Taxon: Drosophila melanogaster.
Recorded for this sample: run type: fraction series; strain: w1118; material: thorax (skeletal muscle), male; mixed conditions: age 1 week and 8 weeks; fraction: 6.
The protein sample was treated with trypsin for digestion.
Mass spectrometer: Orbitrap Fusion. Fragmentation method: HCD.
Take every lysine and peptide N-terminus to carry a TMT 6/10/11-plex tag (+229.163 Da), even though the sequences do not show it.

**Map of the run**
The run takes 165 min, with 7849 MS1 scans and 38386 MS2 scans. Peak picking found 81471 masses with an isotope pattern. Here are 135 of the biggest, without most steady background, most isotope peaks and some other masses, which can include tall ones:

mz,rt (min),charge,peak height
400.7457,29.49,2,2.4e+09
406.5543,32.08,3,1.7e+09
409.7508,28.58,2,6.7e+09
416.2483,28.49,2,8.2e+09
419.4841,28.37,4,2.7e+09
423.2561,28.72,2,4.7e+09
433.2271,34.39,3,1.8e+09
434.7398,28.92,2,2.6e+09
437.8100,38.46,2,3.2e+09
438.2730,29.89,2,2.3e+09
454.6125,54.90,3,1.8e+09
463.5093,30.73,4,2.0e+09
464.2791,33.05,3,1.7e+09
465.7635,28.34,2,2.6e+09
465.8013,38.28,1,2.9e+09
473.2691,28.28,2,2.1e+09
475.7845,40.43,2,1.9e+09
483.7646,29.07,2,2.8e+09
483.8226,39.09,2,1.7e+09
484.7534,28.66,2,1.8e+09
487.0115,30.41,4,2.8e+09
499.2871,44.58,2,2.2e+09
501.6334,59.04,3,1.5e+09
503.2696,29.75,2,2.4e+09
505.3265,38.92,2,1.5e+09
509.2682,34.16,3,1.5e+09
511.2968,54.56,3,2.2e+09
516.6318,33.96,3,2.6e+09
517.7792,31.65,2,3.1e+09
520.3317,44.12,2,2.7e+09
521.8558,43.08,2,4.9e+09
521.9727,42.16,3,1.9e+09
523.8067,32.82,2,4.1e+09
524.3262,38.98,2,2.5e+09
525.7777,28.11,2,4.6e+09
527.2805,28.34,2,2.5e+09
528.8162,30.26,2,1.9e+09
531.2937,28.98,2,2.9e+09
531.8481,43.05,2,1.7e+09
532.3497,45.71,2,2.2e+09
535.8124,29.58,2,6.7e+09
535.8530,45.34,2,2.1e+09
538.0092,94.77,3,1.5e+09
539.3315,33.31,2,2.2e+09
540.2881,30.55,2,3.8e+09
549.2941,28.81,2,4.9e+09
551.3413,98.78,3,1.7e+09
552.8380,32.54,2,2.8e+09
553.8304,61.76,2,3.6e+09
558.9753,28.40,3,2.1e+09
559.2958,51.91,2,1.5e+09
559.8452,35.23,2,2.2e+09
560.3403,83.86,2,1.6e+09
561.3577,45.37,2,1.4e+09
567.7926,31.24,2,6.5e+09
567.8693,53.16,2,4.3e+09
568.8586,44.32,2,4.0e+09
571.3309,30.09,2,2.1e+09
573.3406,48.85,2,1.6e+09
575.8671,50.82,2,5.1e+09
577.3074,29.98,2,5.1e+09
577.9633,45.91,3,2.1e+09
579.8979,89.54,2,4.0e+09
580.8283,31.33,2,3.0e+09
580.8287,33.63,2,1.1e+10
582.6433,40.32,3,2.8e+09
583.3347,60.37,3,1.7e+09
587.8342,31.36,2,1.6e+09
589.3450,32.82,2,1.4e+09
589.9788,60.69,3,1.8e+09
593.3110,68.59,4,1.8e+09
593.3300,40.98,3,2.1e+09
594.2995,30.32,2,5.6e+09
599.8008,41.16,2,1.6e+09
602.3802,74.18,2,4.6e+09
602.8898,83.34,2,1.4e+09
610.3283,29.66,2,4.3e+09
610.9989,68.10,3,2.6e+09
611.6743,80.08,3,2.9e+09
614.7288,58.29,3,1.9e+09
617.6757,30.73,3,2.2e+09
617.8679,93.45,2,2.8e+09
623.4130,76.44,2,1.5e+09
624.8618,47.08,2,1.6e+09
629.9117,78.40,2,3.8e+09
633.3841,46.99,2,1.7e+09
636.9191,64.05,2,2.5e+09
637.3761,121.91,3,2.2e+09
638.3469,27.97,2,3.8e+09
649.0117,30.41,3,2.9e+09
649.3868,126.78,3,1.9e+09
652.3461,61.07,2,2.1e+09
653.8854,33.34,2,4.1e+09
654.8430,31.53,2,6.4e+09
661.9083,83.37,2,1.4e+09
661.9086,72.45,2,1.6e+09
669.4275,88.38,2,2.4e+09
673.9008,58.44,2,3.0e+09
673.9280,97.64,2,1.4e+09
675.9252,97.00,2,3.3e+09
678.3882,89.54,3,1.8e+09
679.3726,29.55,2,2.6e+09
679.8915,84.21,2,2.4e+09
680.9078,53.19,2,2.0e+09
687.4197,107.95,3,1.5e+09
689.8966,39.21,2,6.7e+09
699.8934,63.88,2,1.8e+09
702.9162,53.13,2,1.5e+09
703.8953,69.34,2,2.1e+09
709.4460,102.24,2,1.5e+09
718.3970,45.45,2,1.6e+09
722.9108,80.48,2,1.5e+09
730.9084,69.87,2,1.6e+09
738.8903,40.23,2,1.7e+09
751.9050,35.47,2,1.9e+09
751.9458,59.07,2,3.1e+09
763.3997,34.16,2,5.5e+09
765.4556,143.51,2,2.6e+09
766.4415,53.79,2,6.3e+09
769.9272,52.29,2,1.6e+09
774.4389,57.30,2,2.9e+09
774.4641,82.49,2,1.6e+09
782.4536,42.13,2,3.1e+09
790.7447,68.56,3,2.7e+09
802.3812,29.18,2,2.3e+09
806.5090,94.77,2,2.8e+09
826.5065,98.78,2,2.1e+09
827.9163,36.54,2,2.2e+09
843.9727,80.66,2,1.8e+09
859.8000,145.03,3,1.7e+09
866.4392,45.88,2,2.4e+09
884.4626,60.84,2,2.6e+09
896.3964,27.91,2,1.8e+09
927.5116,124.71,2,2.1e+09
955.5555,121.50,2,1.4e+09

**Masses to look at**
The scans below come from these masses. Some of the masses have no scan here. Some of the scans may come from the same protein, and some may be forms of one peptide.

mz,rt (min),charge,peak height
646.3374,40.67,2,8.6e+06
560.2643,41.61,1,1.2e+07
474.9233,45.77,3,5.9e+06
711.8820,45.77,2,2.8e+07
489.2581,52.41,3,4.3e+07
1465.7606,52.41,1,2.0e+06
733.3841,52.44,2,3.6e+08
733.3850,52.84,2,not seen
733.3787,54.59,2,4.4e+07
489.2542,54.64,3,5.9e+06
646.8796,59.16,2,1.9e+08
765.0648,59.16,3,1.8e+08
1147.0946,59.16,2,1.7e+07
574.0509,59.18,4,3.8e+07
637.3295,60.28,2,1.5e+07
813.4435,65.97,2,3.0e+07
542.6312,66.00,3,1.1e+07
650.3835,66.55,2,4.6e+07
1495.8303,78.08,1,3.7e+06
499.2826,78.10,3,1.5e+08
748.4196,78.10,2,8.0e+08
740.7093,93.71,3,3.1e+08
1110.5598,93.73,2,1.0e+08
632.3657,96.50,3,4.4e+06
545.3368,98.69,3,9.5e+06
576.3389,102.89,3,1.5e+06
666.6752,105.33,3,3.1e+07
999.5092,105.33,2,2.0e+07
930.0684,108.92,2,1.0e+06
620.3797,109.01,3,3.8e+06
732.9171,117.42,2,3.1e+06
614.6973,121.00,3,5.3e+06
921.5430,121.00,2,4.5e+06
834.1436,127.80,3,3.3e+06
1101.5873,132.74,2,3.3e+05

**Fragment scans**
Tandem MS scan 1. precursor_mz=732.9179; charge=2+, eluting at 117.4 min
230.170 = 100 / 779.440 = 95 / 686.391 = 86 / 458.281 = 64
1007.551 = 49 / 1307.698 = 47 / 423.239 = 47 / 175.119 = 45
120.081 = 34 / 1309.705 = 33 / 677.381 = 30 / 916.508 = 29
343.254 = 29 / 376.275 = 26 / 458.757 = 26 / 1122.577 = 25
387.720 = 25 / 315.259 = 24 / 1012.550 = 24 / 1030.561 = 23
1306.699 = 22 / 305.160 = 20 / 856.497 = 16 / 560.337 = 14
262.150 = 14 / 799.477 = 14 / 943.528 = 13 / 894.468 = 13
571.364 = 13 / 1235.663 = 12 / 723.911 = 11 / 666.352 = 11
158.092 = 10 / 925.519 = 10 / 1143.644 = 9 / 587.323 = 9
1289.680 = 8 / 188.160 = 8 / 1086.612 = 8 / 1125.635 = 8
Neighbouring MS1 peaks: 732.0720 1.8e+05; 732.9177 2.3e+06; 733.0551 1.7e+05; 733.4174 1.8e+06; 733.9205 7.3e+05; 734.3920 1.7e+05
Proposed sequence: LDLDLGSSLFR
Confidence: 99%
Matched peaks:
ion	m/z
y1	175.119
y6	666.352
y7	779.440
y8	894.468
y9	1007.551
y10	1122.577
b1	343.254
b2	458.281
b3	571.364
b4	686.391
b5	799.477
b6	856.497
b7	943.528
b8	1030.561
b9	1143.644
y1-NH3	158.092
y2-NH3	305.160
b7-H2O	925.519
b8-H2O	1012.550
b9-H2O	1125.635
a1	315.259
p-H2O++	723.911
imm. F	120.081
whole tag	230.170

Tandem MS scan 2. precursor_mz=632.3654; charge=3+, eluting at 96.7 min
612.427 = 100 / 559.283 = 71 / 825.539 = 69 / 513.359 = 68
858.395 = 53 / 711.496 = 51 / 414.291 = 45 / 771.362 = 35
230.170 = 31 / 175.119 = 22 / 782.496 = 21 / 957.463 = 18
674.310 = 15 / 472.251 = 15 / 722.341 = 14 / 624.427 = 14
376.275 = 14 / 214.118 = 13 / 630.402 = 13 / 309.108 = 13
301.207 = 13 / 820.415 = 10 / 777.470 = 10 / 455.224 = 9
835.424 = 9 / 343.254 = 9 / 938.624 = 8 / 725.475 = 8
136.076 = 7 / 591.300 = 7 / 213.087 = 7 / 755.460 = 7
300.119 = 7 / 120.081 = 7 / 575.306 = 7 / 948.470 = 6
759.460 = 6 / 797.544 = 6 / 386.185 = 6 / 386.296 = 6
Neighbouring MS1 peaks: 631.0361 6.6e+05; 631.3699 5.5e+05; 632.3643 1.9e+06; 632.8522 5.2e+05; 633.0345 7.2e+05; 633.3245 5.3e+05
Proposed sequence: AIVVVNLVSPDSPAER
Confidence: 99%
Matched peaks:
ion	m/z
y1	175.119
y4	472.251
y5	559.283
y6	674.310
y7	771.362
y7++	386.185
y8	858.395
y9	957.463
b1	301.207
b2	414.291
b3	513.359
b4	612.427
b5	711.496
b6	825.539
b7	938.624
y4-NH3	455.224
a2	386.296
a6	797.544
internal-PD	213.087
internal-VN	214.118
internal-SPD	300.119
whole tag	230.170

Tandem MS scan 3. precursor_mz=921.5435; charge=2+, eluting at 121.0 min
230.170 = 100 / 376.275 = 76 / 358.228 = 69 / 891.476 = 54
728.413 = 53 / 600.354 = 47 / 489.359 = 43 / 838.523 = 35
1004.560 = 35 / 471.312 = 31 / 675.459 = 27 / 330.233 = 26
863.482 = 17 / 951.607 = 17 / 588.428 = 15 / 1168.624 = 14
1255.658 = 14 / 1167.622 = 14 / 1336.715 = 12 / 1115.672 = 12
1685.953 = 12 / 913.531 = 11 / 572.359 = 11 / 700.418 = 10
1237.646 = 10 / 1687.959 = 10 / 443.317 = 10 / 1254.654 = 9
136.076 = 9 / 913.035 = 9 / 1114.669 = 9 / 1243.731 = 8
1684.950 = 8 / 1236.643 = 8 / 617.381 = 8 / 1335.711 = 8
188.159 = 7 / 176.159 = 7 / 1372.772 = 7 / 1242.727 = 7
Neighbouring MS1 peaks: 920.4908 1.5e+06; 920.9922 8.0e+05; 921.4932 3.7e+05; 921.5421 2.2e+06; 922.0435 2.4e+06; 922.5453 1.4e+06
Proposed sequence: QLEQYIYSVIK
Confidence: 99%
Matched peaks:
ion	m/z
y1	376.275
y2	489.359
y3	588.428
y4	675.459
y5	838.523
y6	951.607
y7	1114.669
y8	1242.727
b1	358.228
b2	471.312
b3	600.354
b4	728.413
b5	891.476
b6	1004.560
b7	1167.622
b8	1254.654
b8-H2O	1236.643
b9-H2O	1335.711
a1	330.233
a2	443.317
a3	572.359
a4	700.418
a5	863.482
p-NH3++	913.035
imm. Y	136.076
whole tag	230.170
p-NH3++ isotope	913.531
y7 isotope	1115.672
b7 isotope	1168.624
b8-H2O isotope	1237.646
y8 isotope	1243.731
b8 isotope	1255.658
b9-H2O isotope	1336.715

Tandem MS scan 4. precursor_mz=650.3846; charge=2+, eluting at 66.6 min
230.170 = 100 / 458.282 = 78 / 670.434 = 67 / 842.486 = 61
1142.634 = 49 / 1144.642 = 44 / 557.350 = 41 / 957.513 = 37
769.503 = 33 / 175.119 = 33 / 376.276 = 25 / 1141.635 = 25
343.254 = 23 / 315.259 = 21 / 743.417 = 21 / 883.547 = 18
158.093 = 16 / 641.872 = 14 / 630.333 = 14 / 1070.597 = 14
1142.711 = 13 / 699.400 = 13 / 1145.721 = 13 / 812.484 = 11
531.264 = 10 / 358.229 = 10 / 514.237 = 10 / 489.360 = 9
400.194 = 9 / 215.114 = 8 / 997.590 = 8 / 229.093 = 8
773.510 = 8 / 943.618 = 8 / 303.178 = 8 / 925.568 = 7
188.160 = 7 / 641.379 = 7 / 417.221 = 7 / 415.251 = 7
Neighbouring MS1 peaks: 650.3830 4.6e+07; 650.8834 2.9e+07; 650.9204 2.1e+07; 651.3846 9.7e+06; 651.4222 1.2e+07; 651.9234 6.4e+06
Proposed sequence: LDVLVNNAGR
Confidence: 99%
Matched peaks:
ion	m/z
y1	175.119
y3	303.178
y4	417.221
y5	531.264
y6	630.333
y7	743.417
y8	842.486
y9	957.513
b1	343.254
b2	458.282
b3	557.350
b4	670.434
b5	769.503
b6	883.547
b7	997.590
y1-NH3	158.093
y2-NH3	215.114
y4-NH3	400.194
y5-NH3	514.237
a1	315.259
p-H2O++	641.379
p-NH3++	641.872
internal-NN	229.093
whole tag	230.170

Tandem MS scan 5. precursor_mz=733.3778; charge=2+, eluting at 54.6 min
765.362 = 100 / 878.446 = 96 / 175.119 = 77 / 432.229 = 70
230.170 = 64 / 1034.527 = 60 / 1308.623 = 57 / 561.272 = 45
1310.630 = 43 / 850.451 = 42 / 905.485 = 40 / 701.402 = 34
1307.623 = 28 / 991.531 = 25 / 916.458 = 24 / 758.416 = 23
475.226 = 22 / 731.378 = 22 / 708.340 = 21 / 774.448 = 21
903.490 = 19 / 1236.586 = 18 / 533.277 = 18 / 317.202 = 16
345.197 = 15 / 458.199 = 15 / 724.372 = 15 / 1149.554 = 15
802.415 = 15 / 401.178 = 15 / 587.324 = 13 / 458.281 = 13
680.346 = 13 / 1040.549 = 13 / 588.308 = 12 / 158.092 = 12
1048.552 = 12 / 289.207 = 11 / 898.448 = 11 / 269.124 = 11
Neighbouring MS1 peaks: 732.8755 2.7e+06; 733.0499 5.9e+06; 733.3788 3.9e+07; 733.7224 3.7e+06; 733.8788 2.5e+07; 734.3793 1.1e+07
Proposed sequence: SDEFGLIGNER
Confidence: 99%
Matched peaks:
ion	m/z
y1	175.119
y4	475.226
y5	588.308
y7	758.416
y8	905.485
y9	1034.527
y10	1149.554
b1	317.202
b2	432.229
b3	561.272
b4	708.340
b5	765.362
b6	878.446
b7	991.531
b8	1048.552
y1-NH3	158.092
y3-NH3	401.178
y4-NH3	458.199
a1	289.207
a3	533.277
a4	680.346
a6	850.451
p-H2O++	724.372
whole tag	230.170

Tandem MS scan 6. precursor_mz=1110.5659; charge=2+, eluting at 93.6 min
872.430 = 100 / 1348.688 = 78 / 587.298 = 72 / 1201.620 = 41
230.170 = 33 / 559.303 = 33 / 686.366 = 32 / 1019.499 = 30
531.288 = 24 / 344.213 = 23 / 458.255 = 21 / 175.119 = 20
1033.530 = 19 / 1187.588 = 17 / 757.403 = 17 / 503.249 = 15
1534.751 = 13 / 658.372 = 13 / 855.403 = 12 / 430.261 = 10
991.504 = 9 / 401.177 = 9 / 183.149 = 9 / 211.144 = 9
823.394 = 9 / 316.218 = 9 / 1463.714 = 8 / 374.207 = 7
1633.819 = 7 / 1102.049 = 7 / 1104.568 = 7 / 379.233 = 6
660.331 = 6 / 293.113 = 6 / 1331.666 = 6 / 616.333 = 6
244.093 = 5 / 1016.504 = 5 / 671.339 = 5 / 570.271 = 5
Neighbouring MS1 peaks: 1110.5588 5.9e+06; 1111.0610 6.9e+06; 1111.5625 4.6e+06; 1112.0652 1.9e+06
Proposed sequence: NNEVADFPAPIYELNER
Confidence: 90%
Matched peaks:
ion	m/z
y1	175.119
y4	531.288
y5	660.331
y6	823.394
y8	1033.530
y9	1104.568
y10	1201.620
y11	1348.688
y12	1463.714
y13	1534.751
y14	1633.819
b1	344.213
b2	458.255
b3	587.298
b4	686.366
b5	757.403
b6	872.430
b7	1019.499
b9	1187.588
y3-NH3	401.177
y8-NH3	1016.504
y11-NH3	1331.666
b3-NH3	570.271
b6-NH3	855.403
a1	316.218
a2	430.261
a3	559.303
a4	658.372
a7	991.504
p-NH3++	1102.049
internal-PI-CO	183.149
internal-PI	211.144
internal-NE	244.093
internal-YE	293.113
internal-PIY	374.207
internal-PAPI	379.233
internal-PIYE	503.249
internal-PIYEL	616.333
internal-PAPIYE	671.339
whole tag	230.170

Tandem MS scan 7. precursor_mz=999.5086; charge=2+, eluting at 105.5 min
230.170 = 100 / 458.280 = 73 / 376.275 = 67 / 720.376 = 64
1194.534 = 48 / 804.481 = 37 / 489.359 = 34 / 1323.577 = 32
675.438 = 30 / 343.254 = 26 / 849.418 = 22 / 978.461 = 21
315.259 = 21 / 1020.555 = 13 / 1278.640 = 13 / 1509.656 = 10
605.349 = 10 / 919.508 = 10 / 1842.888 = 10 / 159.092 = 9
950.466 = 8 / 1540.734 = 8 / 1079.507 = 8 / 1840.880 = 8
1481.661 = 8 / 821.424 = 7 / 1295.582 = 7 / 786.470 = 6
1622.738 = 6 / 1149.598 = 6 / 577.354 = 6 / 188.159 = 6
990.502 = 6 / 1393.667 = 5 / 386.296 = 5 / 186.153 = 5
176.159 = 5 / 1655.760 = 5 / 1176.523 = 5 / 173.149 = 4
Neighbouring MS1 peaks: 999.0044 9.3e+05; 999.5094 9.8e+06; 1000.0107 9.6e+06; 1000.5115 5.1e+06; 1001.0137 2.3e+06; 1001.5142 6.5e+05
Proposed sequence: LDFDEETDEWLK
Confidence: 99%
Matched peaks:
ion	m/z
y1	376.275
y2	489.359
y3	675.438
y4	804.481
y5	919.508
y6	1020.555
y7	1149.598
y8	1278.640
y9	1393.667
y10	1540.734
y11	1655.760
b1	343.254
b2	458.280
b3	605.349
b4	720.376
b5	849.418
b6	978.461
b7	1079.507
b8	1194.534
b9	1323.577
b10	1509.656
b11	1622.738
y4-H2O	786.470
b8-H2O	1176.523
a1	315.259
a3	577.354
a5	821.424
a6	950.466
a9	1295.582
a10	1481.661
p-H2O++	990.502
imm. W	159.092
whole tag	230.170

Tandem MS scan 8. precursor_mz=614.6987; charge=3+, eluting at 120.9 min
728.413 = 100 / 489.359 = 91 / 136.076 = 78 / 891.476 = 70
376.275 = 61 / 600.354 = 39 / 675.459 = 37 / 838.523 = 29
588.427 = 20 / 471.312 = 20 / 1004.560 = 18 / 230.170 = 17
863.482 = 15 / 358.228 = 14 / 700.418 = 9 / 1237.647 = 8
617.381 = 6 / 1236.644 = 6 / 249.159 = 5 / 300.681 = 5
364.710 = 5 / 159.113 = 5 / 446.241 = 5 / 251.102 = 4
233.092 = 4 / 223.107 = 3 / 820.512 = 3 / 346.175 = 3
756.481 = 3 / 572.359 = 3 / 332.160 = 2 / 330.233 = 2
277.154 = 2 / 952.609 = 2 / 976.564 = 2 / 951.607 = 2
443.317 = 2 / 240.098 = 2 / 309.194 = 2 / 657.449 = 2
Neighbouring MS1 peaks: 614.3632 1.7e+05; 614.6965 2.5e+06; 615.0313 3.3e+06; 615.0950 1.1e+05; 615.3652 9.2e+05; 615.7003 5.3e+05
Same neutral mass as scan 3, at another charge and at about the same time. The peaks in common include scan 3's b5, b6, y1, y2, y3, y4, y5 and y6.
Proposed sequence: QLEQYIYSVIK
Confidence: 99%
Matched peaks:
ion	m/z
y1	376.275
y2	489.359
y3	588.427
y4	675.459
y5	838.523
y6	951.607
b1	358.228
b2	471.312
b3	600.354
b4	728.413
b5	891.476
b6	1004.560
y4-H2O	657.449
y5-H2O	820.512
b8-H2O	1236.644
a1	330.233
a2	443.317
a3	572.359
a4	700.418
a5	863.482
a6	976.564
internal-YS-CO	223.107
internal-YS-H2O	233.092
internal-YI-CO	249.159
internal-YS	251.102
internal-YI	277.154
imm. Y	136.076
whole tag	230.170
y6 isotope	952.609
b8-H2O isotope	1237.647

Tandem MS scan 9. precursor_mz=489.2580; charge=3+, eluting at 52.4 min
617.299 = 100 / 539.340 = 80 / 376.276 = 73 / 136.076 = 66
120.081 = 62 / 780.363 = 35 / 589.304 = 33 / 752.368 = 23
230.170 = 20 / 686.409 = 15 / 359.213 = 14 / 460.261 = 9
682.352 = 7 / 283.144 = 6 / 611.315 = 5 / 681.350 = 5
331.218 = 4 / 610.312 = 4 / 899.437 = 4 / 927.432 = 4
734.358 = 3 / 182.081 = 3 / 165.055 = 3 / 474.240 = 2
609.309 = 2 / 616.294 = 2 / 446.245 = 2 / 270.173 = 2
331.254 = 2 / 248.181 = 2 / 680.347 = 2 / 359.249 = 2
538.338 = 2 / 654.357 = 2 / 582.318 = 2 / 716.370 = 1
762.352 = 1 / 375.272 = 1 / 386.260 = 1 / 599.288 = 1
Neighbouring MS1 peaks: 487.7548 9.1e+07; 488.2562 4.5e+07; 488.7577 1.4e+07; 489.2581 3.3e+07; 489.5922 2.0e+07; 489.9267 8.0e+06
Proposed sequence: EEEYFYK
Confidence: 95%
Matched peaks:
ion	m/z
y1	376.276
y2	539.340
y2++	270.173
y3	686.409
b1	359.213
b3	617.299
b4	780.363
b5	927.432
y1-NH3	359.249
b3-H2O	599.288
b4-H2O	762.352
a1	331.218
a2	460.261
a3	589.304
a4	752.368
a5	899.437
imm. F	120.081
imm. Y	136.076
whole tag	230.170

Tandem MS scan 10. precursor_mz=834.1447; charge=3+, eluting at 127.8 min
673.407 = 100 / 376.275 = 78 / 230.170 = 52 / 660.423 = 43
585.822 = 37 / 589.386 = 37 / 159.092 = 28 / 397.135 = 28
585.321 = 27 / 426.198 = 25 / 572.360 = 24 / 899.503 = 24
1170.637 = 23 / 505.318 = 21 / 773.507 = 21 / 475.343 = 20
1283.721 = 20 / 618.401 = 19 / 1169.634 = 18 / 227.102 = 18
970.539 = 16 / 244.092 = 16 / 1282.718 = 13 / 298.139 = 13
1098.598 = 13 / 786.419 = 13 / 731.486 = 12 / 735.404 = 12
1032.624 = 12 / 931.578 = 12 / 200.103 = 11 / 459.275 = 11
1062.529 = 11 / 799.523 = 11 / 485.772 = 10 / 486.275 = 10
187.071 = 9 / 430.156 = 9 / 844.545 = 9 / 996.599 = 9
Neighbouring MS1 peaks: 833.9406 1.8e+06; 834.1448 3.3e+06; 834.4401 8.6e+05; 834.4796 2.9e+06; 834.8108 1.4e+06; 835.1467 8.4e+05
Proposed sequence: TQLTPEAQALWTSALANVK
Confidence: 99%
Matched peaks:
ion	m/z
y1	376.275
y2	475.343
y3	589.386
y4	660.423
y5	773.507
y6	844.545
y7	931.578
y8	1032.624
b2	459.275
b3	572.360
b4	673.407
b6	899.503
b7	970.539
b8	1098.598
b9	1169.634
b10	1282.718
internal-AQ	200.103
internal-PE	227.102
internal-PEA	298.139
internal-PEAQ	426.198
imm. W	159.092
whole tag	230.170
b9 isotope	1170.637
b10 isotope	1283.721

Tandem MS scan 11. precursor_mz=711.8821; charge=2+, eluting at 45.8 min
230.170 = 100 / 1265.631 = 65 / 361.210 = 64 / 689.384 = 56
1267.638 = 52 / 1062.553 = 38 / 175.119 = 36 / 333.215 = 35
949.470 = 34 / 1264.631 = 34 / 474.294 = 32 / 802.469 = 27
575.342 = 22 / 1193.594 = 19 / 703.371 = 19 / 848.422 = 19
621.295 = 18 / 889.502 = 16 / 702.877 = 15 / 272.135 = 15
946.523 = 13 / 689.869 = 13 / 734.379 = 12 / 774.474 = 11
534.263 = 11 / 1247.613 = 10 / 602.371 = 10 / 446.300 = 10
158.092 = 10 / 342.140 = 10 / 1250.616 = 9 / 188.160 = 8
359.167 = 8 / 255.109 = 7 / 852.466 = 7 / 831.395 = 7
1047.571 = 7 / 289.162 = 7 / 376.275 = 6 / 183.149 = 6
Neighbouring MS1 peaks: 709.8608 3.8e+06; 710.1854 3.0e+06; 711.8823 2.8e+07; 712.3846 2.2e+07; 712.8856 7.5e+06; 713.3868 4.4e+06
Proposed sequence: MLTNLSGTSNR
Confidence: 99%
Matched peaks:
ion	m/z
y1	175.119
y2	289.162
y5	534.263
y6	621.295
y7	734.379
y8	848.422
y9	949.470
y10	1062.553
b1	361.210
b2	474.294
b3	575.342
b4	689.384
b5	802.469
b6	889.502
b7	946.523
b8	1047.571
y1-NH3	158.092
y2-NH3	272.135
y3-NH3	359.167
y8-NH3	831.395
a1	333.215
a2	446.300
a5	774.474
p-H2O++	702.877
p-NH3++	703.371
whole tag	230.170

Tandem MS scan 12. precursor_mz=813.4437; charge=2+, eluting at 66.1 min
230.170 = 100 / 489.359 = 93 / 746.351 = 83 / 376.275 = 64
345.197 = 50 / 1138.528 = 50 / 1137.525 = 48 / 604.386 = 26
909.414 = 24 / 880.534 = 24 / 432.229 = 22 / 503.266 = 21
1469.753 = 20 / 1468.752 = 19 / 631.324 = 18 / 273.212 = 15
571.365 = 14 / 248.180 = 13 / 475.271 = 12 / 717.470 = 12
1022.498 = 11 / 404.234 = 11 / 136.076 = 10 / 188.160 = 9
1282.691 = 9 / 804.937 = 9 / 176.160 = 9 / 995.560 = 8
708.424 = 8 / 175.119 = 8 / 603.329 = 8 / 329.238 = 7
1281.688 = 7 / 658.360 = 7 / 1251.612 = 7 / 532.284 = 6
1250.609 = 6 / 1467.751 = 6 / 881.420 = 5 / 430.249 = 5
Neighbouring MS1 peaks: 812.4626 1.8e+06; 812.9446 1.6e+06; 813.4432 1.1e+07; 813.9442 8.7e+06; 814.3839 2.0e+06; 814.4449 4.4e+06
Proposed sequence: DSAQDYLDIK
Confidence: 99%
Matched peaks:
ion	m/z
y1	376.275
y2	489.359
y3	604.386
y4	717.470
y5	880.534
y6	995.560
y9	1281.688
b1	345.197
b2	432.229
b3	503.266
b4	631.324
b5	746.351
b6	909.414
b7	1022.498
b8	1137.525
b9	1250.609
a2	404.234
a3	475.271
a4	603.329
a6	881.420
p-NH3++	804.937
imm. Y	136.076
whole tag	230.170
b8 isotope	1138.528
b9 isotope	1251.612
y9 isotope	1282.691

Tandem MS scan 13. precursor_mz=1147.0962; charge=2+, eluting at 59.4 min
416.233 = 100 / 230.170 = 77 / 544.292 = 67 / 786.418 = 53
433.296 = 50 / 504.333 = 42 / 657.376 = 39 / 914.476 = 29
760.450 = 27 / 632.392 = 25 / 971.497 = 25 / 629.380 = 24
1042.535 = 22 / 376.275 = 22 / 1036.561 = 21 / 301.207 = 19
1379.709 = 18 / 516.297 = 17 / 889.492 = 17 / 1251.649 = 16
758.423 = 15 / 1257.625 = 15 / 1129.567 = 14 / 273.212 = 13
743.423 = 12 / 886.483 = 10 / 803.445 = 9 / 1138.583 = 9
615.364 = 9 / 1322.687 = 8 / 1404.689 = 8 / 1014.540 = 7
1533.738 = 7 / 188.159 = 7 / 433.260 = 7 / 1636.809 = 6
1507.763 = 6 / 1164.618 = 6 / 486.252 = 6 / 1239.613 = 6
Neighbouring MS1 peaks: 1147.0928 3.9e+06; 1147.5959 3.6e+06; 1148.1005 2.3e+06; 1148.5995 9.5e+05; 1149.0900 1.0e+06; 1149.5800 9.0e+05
Proposed sequence: ADQLEQGASQFEQQAGK
Confidence: 99%
Matched peaks:
ion	m/z
y1	376.275
y2	433.296
y3	504.333
y4	632.392
y5	760.450
y6	889.492
y7	1036.561
y8	1164.618
y9	1251.649
y10	1322.687
y11	1379.709
y12	1507.763
y13	1636.809
b1	301.207
b2	416.233
b3	544.292
b4	657.376
b5	786.418
b6	914.476
b7	971.497
b8	1042.535
b9	1129.567
b10	1257.625
b11	1404.689
b12	1533.738
y4-NH3	615.364
y5-NH3	743.423
b10-H2O	1239.613
a1	273.212
a3	516.297
a4	629.380
a5	758.423
a6	886.483
a8	1014.540
p-NH3++	1138.583
whole tag	230.170

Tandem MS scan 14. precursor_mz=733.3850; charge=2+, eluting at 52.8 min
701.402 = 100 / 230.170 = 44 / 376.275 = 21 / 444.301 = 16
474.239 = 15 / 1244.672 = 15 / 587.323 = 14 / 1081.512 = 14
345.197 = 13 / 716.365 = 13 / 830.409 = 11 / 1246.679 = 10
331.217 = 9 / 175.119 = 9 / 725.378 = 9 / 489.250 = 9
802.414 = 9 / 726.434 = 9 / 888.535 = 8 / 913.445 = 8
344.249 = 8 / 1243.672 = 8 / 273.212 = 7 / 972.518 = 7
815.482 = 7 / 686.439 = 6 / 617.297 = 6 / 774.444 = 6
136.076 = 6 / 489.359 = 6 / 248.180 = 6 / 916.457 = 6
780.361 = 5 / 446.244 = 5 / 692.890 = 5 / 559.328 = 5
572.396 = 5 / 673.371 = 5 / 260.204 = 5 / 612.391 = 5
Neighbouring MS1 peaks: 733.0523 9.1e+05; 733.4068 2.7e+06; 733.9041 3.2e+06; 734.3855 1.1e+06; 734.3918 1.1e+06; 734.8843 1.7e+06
The same neutral mass as scan 9, at another charge and at about the same time. Shared peaks include that scan's b3, b4 and y1.
Proposed sequence: EEEYFYK
Confidence: 90%
Matched peaks:
ion	m/z
y1	376.275
b3	617.297
b4	780.361
a1	331.217
imm. Y	136.076
whole tag	230.170

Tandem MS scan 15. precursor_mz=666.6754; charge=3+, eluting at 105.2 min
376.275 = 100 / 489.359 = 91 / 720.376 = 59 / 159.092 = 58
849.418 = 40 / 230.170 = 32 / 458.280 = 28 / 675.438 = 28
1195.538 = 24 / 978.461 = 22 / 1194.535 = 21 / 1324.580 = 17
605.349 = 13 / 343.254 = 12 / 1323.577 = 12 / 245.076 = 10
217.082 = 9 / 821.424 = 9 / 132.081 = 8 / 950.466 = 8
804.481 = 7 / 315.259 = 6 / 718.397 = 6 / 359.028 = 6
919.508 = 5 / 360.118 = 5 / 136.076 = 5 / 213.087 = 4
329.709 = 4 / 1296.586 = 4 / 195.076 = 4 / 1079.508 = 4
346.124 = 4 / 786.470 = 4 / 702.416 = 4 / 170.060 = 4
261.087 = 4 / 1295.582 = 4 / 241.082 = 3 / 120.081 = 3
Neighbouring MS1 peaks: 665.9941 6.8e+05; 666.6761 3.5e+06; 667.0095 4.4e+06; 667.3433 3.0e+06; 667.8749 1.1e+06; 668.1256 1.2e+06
The same neutral mass as scan 7, in a different charge state and at about the same time. Recurring here: scan 7's b7, b8, b9, y1, y2, y3, y4 and y5.
Proposed sequence: LDFDEETDEWLK
Confidence: 99%
Matched peaks:
ion	m/z
y1	376.275
y2	489.359
y3	675.438
y4	804.481
y5	919.508
b1	343.254
b2	458.280
b3	605.349
b4	720.376
b5	849.418
b6	978.461
b7	1079.508
b8	1194.535
b9	1323.577
y3-NH3++	329.709
y4-H2O	786.470
a1	315.259
a5	821.424
a6	950.466
a9	1295.582
internal-TD	217.082
internal-DE	245.076
internal-ETD	346.124
imm. F	120.081
imm. W	159.092
whole tag	230.170
b8 isotope	1195.538
a9 isotope	1296.586
b9 isotope	1324.580

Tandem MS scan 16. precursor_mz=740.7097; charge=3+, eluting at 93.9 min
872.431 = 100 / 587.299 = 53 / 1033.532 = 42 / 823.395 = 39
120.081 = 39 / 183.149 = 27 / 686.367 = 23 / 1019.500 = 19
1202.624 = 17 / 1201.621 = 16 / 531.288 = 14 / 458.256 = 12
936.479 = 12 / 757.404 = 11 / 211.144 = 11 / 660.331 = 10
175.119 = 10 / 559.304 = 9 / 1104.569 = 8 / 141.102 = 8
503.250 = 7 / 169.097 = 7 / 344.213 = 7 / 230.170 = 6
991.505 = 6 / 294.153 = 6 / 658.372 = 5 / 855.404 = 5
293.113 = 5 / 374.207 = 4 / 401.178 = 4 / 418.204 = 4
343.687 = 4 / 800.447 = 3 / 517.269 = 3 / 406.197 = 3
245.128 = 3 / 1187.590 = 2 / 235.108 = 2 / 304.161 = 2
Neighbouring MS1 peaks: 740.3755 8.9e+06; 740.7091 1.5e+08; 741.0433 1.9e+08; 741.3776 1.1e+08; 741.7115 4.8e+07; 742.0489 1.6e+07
The same neutral mass as scan 6, in a different charge state and at about the same time. Recurring here: that scan's b9, y1, y4, y5, y6, y8, y9 and y10.
Proposed sequence: NNEVADFPAPIYELNER
Confidence: 99%
Matched peaks:
ion	m/z
y1	175.119
y2	304.161
y3	418.204
y4	531.288
y5	660.331
y6	823.395
y7	936.479
y8	1033.532
y8++	517.269
y9	1104.569
y10	1201.621
b1	344.213
b2	458.256
b3	587.299
b4	686.367
b5	757.404
b6	872.431
b7	1019.500
b9	1187.590
y3-NH3	401.178
b6-NH3	855.404
a3	559.304
a4	658.372
a7	991.505
internal-PA-CO	141.102
internal-PA	169.097
internal-PI-CO	183.149
internal-PI	211.144
internal-FP	245.128
internal-YE	293.113
internal-PIY	374.207
internal-IYE	406.197
internal-PIYE	503.250
imm. F	120.081
whole tag	230.170
y10 isotope	1202.624

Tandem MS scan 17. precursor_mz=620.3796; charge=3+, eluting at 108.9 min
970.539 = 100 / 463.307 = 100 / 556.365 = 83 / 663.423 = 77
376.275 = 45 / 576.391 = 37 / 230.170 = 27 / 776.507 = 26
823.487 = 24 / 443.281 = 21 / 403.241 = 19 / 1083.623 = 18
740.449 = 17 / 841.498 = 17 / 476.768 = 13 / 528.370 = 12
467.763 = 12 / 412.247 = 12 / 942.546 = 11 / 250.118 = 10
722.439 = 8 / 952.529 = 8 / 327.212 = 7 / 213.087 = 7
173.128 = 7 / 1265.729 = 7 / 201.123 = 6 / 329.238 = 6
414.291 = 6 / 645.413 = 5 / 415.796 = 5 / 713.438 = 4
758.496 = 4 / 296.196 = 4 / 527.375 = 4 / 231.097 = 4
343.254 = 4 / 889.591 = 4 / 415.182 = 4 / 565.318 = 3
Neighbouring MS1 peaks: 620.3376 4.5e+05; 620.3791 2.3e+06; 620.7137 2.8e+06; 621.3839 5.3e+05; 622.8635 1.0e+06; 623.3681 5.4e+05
Proposed sequence: VNLPSTEILSLSK
Confidence: 99%
Matched peaks:
ion	m/z
y1	376.275
y2	463.307
y3	576.391
y4	663.423
y5	776.507
y6	889.591
b1	329.238
b2	443.281
b3	556.365
b5	740.449
b6	841.498
b7	970.539
b8	1083.623
y4-H2O	645.413
y5-H2O	758.496
b5-H2O	722.439
b6-H2O	823.487
b7-H2O	952.529
b10-H2O	1265.729
a3	528.370
a7	942.546
internal-LS-CO	173.128
internal-LS	201.123
internal-TE-H2O	213.087
internal-TE	231.097
internal-PSTE	415.182
whole tag	230.170

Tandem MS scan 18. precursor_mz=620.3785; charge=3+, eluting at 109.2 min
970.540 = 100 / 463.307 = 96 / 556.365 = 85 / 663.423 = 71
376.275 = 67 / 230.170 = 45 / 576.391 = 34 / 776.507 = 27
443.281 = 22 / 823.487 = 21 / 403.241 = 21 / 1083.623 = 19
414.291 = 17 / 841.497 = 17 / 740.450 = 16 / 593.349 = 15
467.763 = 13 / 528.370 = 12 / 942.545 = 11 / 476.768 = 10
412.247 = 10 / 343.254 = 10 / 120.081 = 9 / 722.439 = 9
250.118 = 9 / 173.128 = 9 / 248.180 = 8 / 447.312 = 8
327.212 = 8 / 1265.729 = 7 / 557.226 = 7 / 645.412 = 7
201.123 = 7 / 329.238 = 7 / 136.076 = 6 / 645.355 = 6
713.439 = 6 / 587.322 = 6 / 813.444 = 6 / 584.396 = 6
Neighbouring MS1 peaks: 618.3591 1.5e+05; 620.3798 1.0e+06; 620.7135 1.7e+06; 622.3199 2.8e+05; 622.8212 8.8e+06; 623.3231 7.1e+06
The same precursor as scan 17 and at about the same time. The peaks in common include that scan's b6, b7, b8, y1, y2, y3, y4 and y5.
Proposed sequence: VNLPSTEILSLSK
Confidence: 99%
Matched peaks:
ion	m/z
y1	376.275
y2	463.307
y3	576.391
y4	663.423
y5	776.507
b1	329.238
b2	443.281
b3	556.365
b5	740.450
b6	841.497
b7	970.540
b8	1083.623
y4-H2O	645.412
b5-H2O	722.439
b6-H2O	823.487
b10-H2O	1265.729
a3	528.370
a7	942.545
internal-LS-CO	173.128
internal-LS	201.123
whole tag	230.170

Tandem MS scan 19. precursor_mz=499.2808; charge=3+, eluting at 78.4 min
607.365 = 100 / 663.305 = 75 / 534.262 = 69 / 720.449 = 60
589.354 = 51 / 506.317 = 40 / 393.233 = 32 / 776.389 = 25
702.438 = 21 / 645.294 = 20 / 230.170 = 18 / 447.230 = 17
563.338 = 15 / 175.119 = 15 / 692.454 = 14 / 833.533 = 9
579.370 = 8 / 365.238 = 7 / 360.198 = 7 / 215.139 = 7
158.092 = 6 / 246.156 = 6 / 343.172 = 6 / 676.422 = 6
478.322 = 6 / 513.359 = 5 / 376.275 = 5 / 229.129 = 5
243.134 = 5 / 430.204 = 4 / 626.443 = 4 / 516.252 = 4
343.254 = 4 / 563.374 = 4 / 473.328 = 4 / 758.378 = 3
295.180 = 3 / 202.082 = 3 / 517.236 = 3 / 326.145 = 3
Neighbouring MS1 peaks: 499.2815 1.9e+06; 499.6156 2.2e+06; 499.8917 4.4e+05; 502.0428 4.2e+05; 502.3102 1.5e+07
Proposed sequence: YLTLLESSNAR
Confidence: 99%
Matched peaks:
ion	m/z
y1	175.119
y2	246.156
y3	360.198
y4	447.230
y5	534.262
y6	663.305
y7	776.389
b1	393.233
b2	506.317
b3	607.365
b4	720.449
b5	833.533
y1-NH3	158.092
y2-NH3	229.129
y3-NH3	343.172
y4-NH3	430.204
y5-H2O	516.252
y5-NH3	517.236
y6-H2O	645.294
y7-H2O	758.378
b3-H2O	589.354
b4-H2O	702.438
a1	365.238
a2	478.322
a3	579.370
a4	692.454
internal-SN	202.082
internal-LT	215.139
internal-LE	243.134
whole tag	230.170

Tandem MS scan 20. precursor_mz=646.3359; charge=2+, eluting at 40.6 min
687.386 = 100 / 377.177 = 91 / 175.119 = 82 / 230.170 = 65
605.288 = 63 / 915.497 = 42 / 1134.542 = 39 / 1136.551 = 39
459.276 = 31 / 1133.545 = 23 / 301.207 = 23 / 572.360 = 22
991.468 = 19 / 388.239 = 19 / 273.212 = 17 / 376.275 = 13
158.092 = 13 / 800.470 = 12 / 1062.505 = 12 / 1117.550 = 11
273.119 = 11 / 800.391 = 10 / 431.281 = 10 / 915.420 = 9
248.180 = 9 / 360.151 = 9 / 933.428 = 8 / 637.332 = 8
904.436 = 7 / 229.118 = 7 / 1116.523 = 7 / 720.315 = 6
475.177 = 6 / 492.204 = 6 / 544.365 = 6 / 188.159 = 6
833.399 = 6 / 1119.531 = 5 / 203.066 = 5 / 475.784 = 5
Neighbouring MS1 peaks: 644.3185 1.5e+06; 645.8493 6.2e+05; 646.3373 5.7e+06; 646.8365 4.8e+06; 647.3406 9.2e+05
Proposed sequence: ASALDLDSDR
Confidence: 99%
Matched peaks:
ion	m/z
y1	175.119
y3	377.177
y4	492.204
y5	605.288
y6	720.315
y7	833.399
y8	904.436
y9	991.468
b1	301.207
b2	388.239
b3	459.276
b4	572.360
b5	687.386
b6	800.470
b7	915.497
b9	1117.550
y1-NH3	158.092
y2-NH3	273.119
y3-NH3	360.151
y4-NH3	475.177
a1	273.212
a3	431.281
a4	544.365
p-H2O++	637.332
internal-DS	203.066
internal-LD	229.118
whole tag	230.170

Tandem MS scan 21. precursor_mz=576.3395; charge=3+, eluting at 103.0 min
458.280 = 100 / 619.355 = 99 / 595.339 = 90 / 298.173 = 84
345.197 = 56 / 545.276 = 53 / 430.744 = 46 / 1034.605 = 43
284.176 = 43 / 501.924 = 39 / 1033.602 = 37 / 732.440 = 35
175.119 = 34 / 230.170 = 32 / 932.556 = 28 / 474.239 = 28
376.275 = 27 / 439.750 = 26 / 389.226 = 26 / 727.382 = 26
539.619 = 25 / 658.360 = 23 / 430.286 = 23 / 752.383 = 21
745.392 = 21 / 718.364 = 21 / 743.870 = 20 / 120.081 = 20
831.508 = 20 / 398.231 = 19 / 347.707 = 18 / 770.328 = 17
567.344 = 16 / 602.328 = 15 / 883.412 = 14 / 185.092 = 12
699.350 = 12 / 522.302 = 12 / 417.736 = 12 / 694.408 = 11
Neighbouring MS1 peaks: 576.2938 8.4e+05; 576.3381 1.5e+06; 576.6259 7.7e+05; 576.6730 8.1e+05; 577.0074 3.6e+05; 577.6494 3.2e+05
Proposed sequence: DIHVTTVLPSFLR
Confidence: 99%
Matched peaks:
ion	m/z
y1	175.119
y4	522.302
y5	619.355
y6	732.440
y7	831.508
y8	932.556
y9	1033.602
b1	345.197
b2	458.280
b3	595.339
b3++	298.173
b4	694.408
b4++	347.707
b5++	398.231
y5-NH3	602.328
b5-H2O++	389.226
b6-H2O++	439.750
a2	430.286
a3	567.344
internal-PS	185.092
imm. F	120.081
whole tag	230.170
y9 isotope	1034.605

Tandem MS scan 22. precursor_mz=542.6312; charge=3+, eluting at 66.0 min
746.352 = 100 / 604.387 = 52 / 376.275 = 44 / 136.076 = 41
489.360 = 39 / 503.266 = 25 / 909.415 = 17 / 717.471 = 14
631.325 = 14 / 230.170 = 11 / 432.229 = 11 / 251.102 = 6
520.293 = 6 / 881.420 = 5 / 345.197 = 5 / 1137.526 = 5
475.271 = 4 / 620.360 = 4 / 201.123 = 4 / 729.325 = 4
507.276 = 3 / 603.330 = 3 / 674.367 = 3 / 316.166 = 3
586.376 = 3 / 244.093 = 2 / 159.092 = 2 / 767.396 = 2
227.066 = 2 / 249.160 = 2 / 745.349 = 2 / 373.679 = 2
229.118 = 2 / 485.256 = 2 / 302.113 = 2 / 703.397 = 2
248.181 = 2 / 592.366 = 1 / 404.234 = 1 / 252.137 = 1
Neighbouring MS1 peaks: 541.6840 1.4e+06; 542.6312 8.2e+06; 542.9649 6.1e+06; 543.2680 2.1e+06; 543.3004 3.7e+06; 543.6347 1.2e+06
The same neutral mass as scan 12, at another charge and at about the same time. The peaks in common include that scan's b4, b5, b6, b8, y1, y2, y3 and y4.
Proposed sequence: DSAQDYLDIK
Confidence: 99%
Matched peaks:
ion	m/z
y1	376.275
y2	489.360
y3	604.387
y4	717.471
b1	345.197
b2	432.229
b3	503.266
b4	631.325
b5	746.352
b6	909.415
b8	1137.526
y3-H2O	586.376
b3-H2O	485.256
b5-NH3	729.325
a2	404.234
a3	475.271
a4	603.330
a6	881.420
internal-LD-CO	201.123
internal-LD	229.118
internal-QD	244.093
imm. Y	136.076
whole tag	230.170

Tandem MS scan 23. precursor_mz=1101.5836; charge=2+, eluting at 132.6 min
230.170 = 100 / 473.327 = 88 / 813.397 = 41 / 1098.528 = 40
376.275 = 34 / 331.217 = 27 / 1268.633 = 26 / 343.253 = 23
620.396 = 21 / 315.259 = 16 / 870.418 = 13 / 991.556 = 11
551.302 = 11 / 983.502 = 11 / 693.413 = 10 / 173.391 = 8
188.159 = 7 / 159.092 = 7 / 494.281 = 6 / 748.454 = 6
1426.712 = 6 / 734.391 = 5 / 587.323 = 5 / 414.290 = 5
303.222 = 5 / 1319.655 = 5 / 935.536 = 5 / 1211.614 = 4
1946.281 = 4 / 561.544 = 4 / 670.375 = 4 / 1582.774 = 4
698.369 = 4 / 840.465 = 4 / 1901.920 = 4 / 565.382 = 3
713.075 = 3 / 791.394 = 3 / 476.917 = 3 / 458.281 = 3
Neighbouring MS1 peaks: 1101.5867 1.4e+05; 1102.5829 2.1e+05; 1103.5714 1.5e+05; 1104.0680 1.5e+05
Proposed sequence: TYGFDGLDLGWQFPK
Confidence: 99%
Matched peaks:
ion	m/z
y1	376.275
y2	473.327
y3	620.396
y4	748.454
y6	991.556
b1	331.217
b2	494.281
b3	551.302
b4	698.369
b5	813.397
b6	870.418
b7	983.502
b8	1098.528
b9	1211.614
b10	1268.633
b12	1582.774
a1	303.222
a4	670.375
imm. W	159.092
whole tag	230.170

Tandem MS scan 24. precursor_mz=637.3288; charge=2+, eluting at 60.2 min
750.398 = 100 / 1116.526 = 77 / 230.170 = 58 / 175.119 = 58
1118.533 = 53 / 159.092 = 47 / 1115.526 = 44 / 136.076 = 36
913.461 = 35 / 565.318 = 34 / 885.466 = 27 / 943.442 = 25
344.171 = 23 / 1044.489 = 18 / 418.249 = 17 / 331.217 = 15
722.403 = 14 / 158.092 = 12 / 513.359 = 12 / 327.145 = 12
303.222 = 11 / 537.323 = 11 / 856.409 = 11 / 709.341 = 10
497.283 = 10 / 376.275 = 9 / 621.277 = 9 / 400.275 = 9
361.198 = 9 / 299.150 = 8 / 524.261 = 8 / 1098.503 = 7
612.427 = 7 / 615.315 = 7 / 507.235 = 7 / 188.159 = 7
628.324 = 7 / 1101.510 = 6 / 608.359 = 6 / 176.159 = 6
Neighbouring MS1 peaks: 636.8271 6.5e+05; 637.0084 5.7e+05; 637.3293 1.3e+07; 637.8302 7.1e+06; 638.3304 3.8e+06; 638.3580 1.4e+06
Proposed sequence: TSFANYWR
Confidence: 99%
Matched peaks:
ion	m/z
y1	175.119
y2	361.198
y3	524.261
y5	709.341
y6	856.409
y7	943.442
b1	331.217
b2	418.249
b3	565.318
b5	750.398
b6	913.461
y1-NH3	158.092
y2-NH3	344.171
y3-NH3	507.235
y4-NH3	621.277
a1	303.222
a3	537.323
a5	722.403
a6	885.466
p-H2O++	628.324
imm. Y	136.076
imm. W	159.092
whole tag	230.170

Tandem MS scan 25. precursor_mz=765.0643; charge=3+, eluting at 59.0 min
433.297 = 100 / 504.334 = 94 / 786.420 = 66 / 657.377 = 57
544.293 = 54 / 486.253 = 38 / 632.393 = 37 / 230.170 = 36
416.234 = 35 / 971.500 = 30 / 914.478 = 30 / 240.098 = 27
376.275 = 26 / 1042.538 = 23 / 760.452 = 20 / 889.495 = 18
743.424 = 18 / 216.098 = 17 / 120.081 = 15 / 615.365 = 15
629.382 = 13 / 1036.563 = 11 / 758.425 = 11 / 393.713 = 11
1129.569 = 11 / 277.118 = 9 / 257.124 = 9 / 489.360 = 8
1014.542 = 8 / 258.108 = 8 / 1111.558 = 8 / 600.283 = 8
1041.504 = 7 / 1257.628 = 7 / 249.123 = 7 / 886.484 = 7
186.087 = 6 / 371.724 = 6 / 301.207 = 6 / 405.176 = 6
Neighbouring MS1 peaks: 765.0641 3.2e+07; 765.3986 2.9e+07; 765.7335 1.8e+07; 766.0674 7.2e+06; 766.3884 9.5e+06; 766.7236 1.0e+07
The same neutral mass as scan 13, in a different charge state and at about the same time. Shared peaks include that scan's b10, y1, y2, y3, y4, y5, y6 and y7.
Proposed sequence: ADQLEQGASQFEQQAGK
Confidence: 99%
Matched peaks:
ion	m/z
y1	376.275
y2	433.297
y3	504.334
y4	632.393
y5	760.452
y6	889.495
y7	1036.563
b1	301.207
b2	416.234
b3	544.293
b4	657.377
b5	786.420
b6	914.478
b7	971.500
b8	1042.538
b9	1129.569
b10	1257.628
y4-NH3	615.365
y5-NH3	743.424
b9-H2O	1111.558
a4	629.382
a5	758.425
a6	886.484
a8	1014.542
internal-QG	186.087
internal-SQ	216.098
internal-EQ-H2O	240.098
internal-FE-CO	249.123
internal-QQ	257.124
internal-EQ	258.108
internal-FE	277.118
internal-QFE	405.176
imm. F	120.081
whole tag	230.170

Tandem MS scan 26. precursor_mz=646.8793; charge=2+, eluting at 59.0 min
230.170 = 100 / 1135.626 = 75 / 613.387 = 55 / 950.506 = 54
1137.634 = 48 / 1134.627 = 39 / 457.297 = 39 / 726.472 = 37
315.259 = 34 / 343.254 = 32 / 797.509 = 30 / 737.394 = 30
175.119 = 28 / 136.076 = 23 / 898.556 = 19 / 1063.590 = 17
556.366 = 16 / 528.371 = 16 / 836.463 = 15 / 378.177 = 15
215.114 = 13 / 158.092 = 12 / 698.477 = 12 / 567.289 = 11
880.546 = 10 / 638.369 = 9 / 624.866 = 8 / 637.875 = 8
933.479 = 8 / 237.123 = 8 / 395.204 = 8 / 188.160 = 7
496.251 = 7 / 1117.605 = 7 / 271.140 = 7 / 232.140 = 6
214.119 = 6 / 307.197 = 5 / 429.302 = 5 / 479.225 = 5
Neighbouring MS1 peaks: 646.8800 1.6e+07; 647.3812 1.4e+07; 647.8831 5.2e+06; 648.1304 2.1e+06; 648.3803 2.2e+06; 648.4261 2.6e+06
Proposed sequence: INVGIATYGR
Confidence: 99%
Matched peaks:
ion	m/z
y1	175.119
y2	232.140
y3	395.204
y4	496.251
y5	567.289
y7	737.394
y8	836.463
y9	950.506
b1	343.254
b2	457.297
b3	556.366
b4	613.387
b5	726.472
b6	797.509
b7	898.556
y1-NH3	158.092
y2-NH3	215.114
y3-NH3	378.177
y4-NH3	479.225
y9-NH3	933.479
b7-H2O	880.546
a1	315.259
a2	429.302
a3	528.371
a5	698.477
p-H2O++	637.875
p-NH3++	638.369
internal-NV	214.119
internal-NVG	271.140
imm. Y	136.076
whole tag	230.170

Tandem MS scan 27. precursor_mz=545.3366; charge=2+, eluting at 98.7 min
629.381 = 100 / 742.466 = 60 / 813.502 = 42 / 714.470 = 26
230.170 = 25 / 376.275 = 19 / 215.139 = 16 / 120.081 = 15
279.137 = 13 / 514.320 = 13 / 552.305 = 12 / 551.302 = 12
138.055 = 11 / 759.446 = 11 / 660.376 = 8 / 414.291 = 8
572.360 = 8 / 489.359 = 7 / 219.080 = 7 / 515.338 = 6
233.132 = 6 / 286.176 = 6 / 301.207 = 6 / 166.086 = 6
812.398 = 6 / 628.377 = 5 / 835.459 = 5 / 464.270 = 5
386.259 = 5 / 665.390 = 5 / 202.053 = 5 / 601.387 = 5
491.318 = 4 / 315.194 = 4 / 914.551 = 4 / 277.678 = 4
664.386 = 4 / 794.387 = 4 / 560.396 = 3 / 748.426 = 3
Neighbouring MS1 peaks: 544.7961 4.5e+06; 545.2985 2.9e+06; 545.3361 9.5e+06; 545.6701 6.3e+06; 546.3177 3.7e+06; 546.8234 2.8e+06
Proposed sequence: none found

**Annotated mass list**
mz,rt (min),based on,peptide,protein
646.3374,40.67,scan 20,ASALDLDSDR,CG9588
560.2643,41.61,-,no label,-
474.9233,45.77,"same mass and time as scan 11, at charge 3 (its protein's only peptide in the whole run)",MLTNLSGTSNR,"Uncharacterized protein, isoform A (Q86BM0) (rests on one peptide)"
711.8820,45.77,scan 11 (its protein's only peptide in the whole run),MLTNLSGTSNR,"Uncharacterized protein, isoform A (Q86BM0) (rests on one peptide)"
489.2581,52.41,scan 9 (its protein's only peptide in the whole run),EEEYFYK,ATP synthase F1 subunit epsilon (Q8SYU1) (rests on one peptide)
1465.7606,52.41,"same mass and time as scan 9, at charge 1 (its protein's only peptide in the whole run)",EEEYFYK,ATP synthase F1 subunit epsilon (Q8SYU1) (rests on one peptide)
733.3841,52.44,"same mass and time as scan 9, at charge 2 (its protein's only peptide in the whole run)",EEEYFYK,ATP synthase F1 subunit epsilon (Q8SYU1) (rests on one peptide)
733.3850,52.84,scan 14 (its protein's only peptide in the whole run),EEEYFYK,ATP synthase F1 subunit epsilon (Q8SYU1) (rests on one peptide)
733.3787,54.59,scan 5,SDEFGLIGNER,RH02475p (Q9W2L6)
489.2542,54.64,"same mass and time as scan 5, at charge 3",SDEFGLIGNER,RH02475p (Q9W2L6)
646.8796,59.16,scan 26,INVGIATYGR,Idgf4
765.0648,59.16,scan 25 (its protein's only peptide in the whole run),ADQLEQGASQFEQQAGK,Syb (rests on one peptide)
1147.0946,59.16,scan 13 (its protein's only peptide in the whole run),ADQLEQGASQFEQQAGK,Syb (rests on one peptide)
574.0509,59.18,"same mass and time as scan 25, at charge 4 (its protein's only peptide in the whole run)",ADQLEQGASQFEQQAGK,Syb (rests on one peptide)
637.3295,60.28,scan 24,TSFANYWR,RH02475p (Q9W2L6)
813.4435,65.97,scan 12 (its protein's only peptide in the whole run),DSAQDYLDIK,Tsp42El (rests on one peptide)
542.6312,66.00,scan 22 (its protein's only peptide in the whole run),DSAQDYLDIK,Tsp42El (rests on one peptide)
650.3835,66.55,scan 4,LDVLVNNAGR,FI07842p (B5RJP0)
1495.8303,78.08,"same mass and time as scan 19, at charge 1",YLTLLESSNAR,Idgf4
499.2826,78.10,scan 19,YLTLLESSNAR,Idgf4
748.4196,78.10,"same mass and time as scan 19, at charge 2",YLTLLESSNAR,Idgf4
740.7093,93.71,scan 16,NNEVADFPAPIYELNER,Idgf4
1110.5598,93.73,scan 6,NNEVADFPAPIYELNER,Idgf4
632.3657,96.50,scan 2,AIVVVNLVSPDSPAER,CG9588
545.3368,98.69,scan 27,no label,-
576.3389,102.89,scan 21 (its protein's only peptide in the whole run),DIHVTTVLPSFLR,Short-chain dehydrogenase/reductase 3 (Q9VCS2) (rests on one peptide)
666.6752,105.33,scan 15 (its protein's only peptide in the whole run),LDFDEETDEWLK,HIP-R (rests on one peptide)
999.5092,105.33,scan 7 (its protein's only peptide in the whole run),LDFDEETDEWLK,HIP-R (rests on one peptide)
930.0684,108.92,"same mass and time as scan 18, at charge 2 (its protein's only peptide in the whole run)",VNLPSTEILSLSK,FI06802p (B8A3W8) (rests on one peptide)
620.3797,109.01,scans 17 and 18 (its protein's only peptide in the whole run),VNLPSTEILSLSK,FI06802p (B8A3W8) (rests on one peptide)
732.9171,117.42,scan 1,LDLDLGSSLFR,Idgf4
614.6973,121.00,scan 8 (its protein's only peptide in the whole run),QLEQYIYSVIK,MTOR-associated protein MEAK7 (Q9VM22) (rests on one peptide)
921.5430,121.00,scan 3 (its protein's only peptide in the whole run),QLEQYIYSVIK,MTOR-associated protein MEAK7 (Q9VM22) (rests on one peptide)
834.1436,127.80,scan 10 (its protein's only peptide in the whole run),TQLTPEAQALWTSALANVK,gry (rests on one peptide)
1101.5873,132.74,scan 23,TYGFDGLDLGWQFPK,Idgf4

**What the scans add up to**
- Scans 1, 6, 16, 19, 23 and 26: 5 peptides of Chitinase-like protein Idgf4 (Idgf4, Q9W303). These scans cover residues 80-90, 122-132, 145-159, 254-270 and 293-302 of its 442 residues.
- Scans 2 and 20: 2 peptides of 26S proteasome non-ATPase regulatory subunit 9 (CG9588, Q9VFS8). These scans cover residues 103-112 and 127-142 of its 220 residues.
- Scans 5 and 24: 2 peptides of RH02475p (Dmel\CG9394, Q9W2L6). These scans cover residues 152-162 and 332-339 of its 679 residues.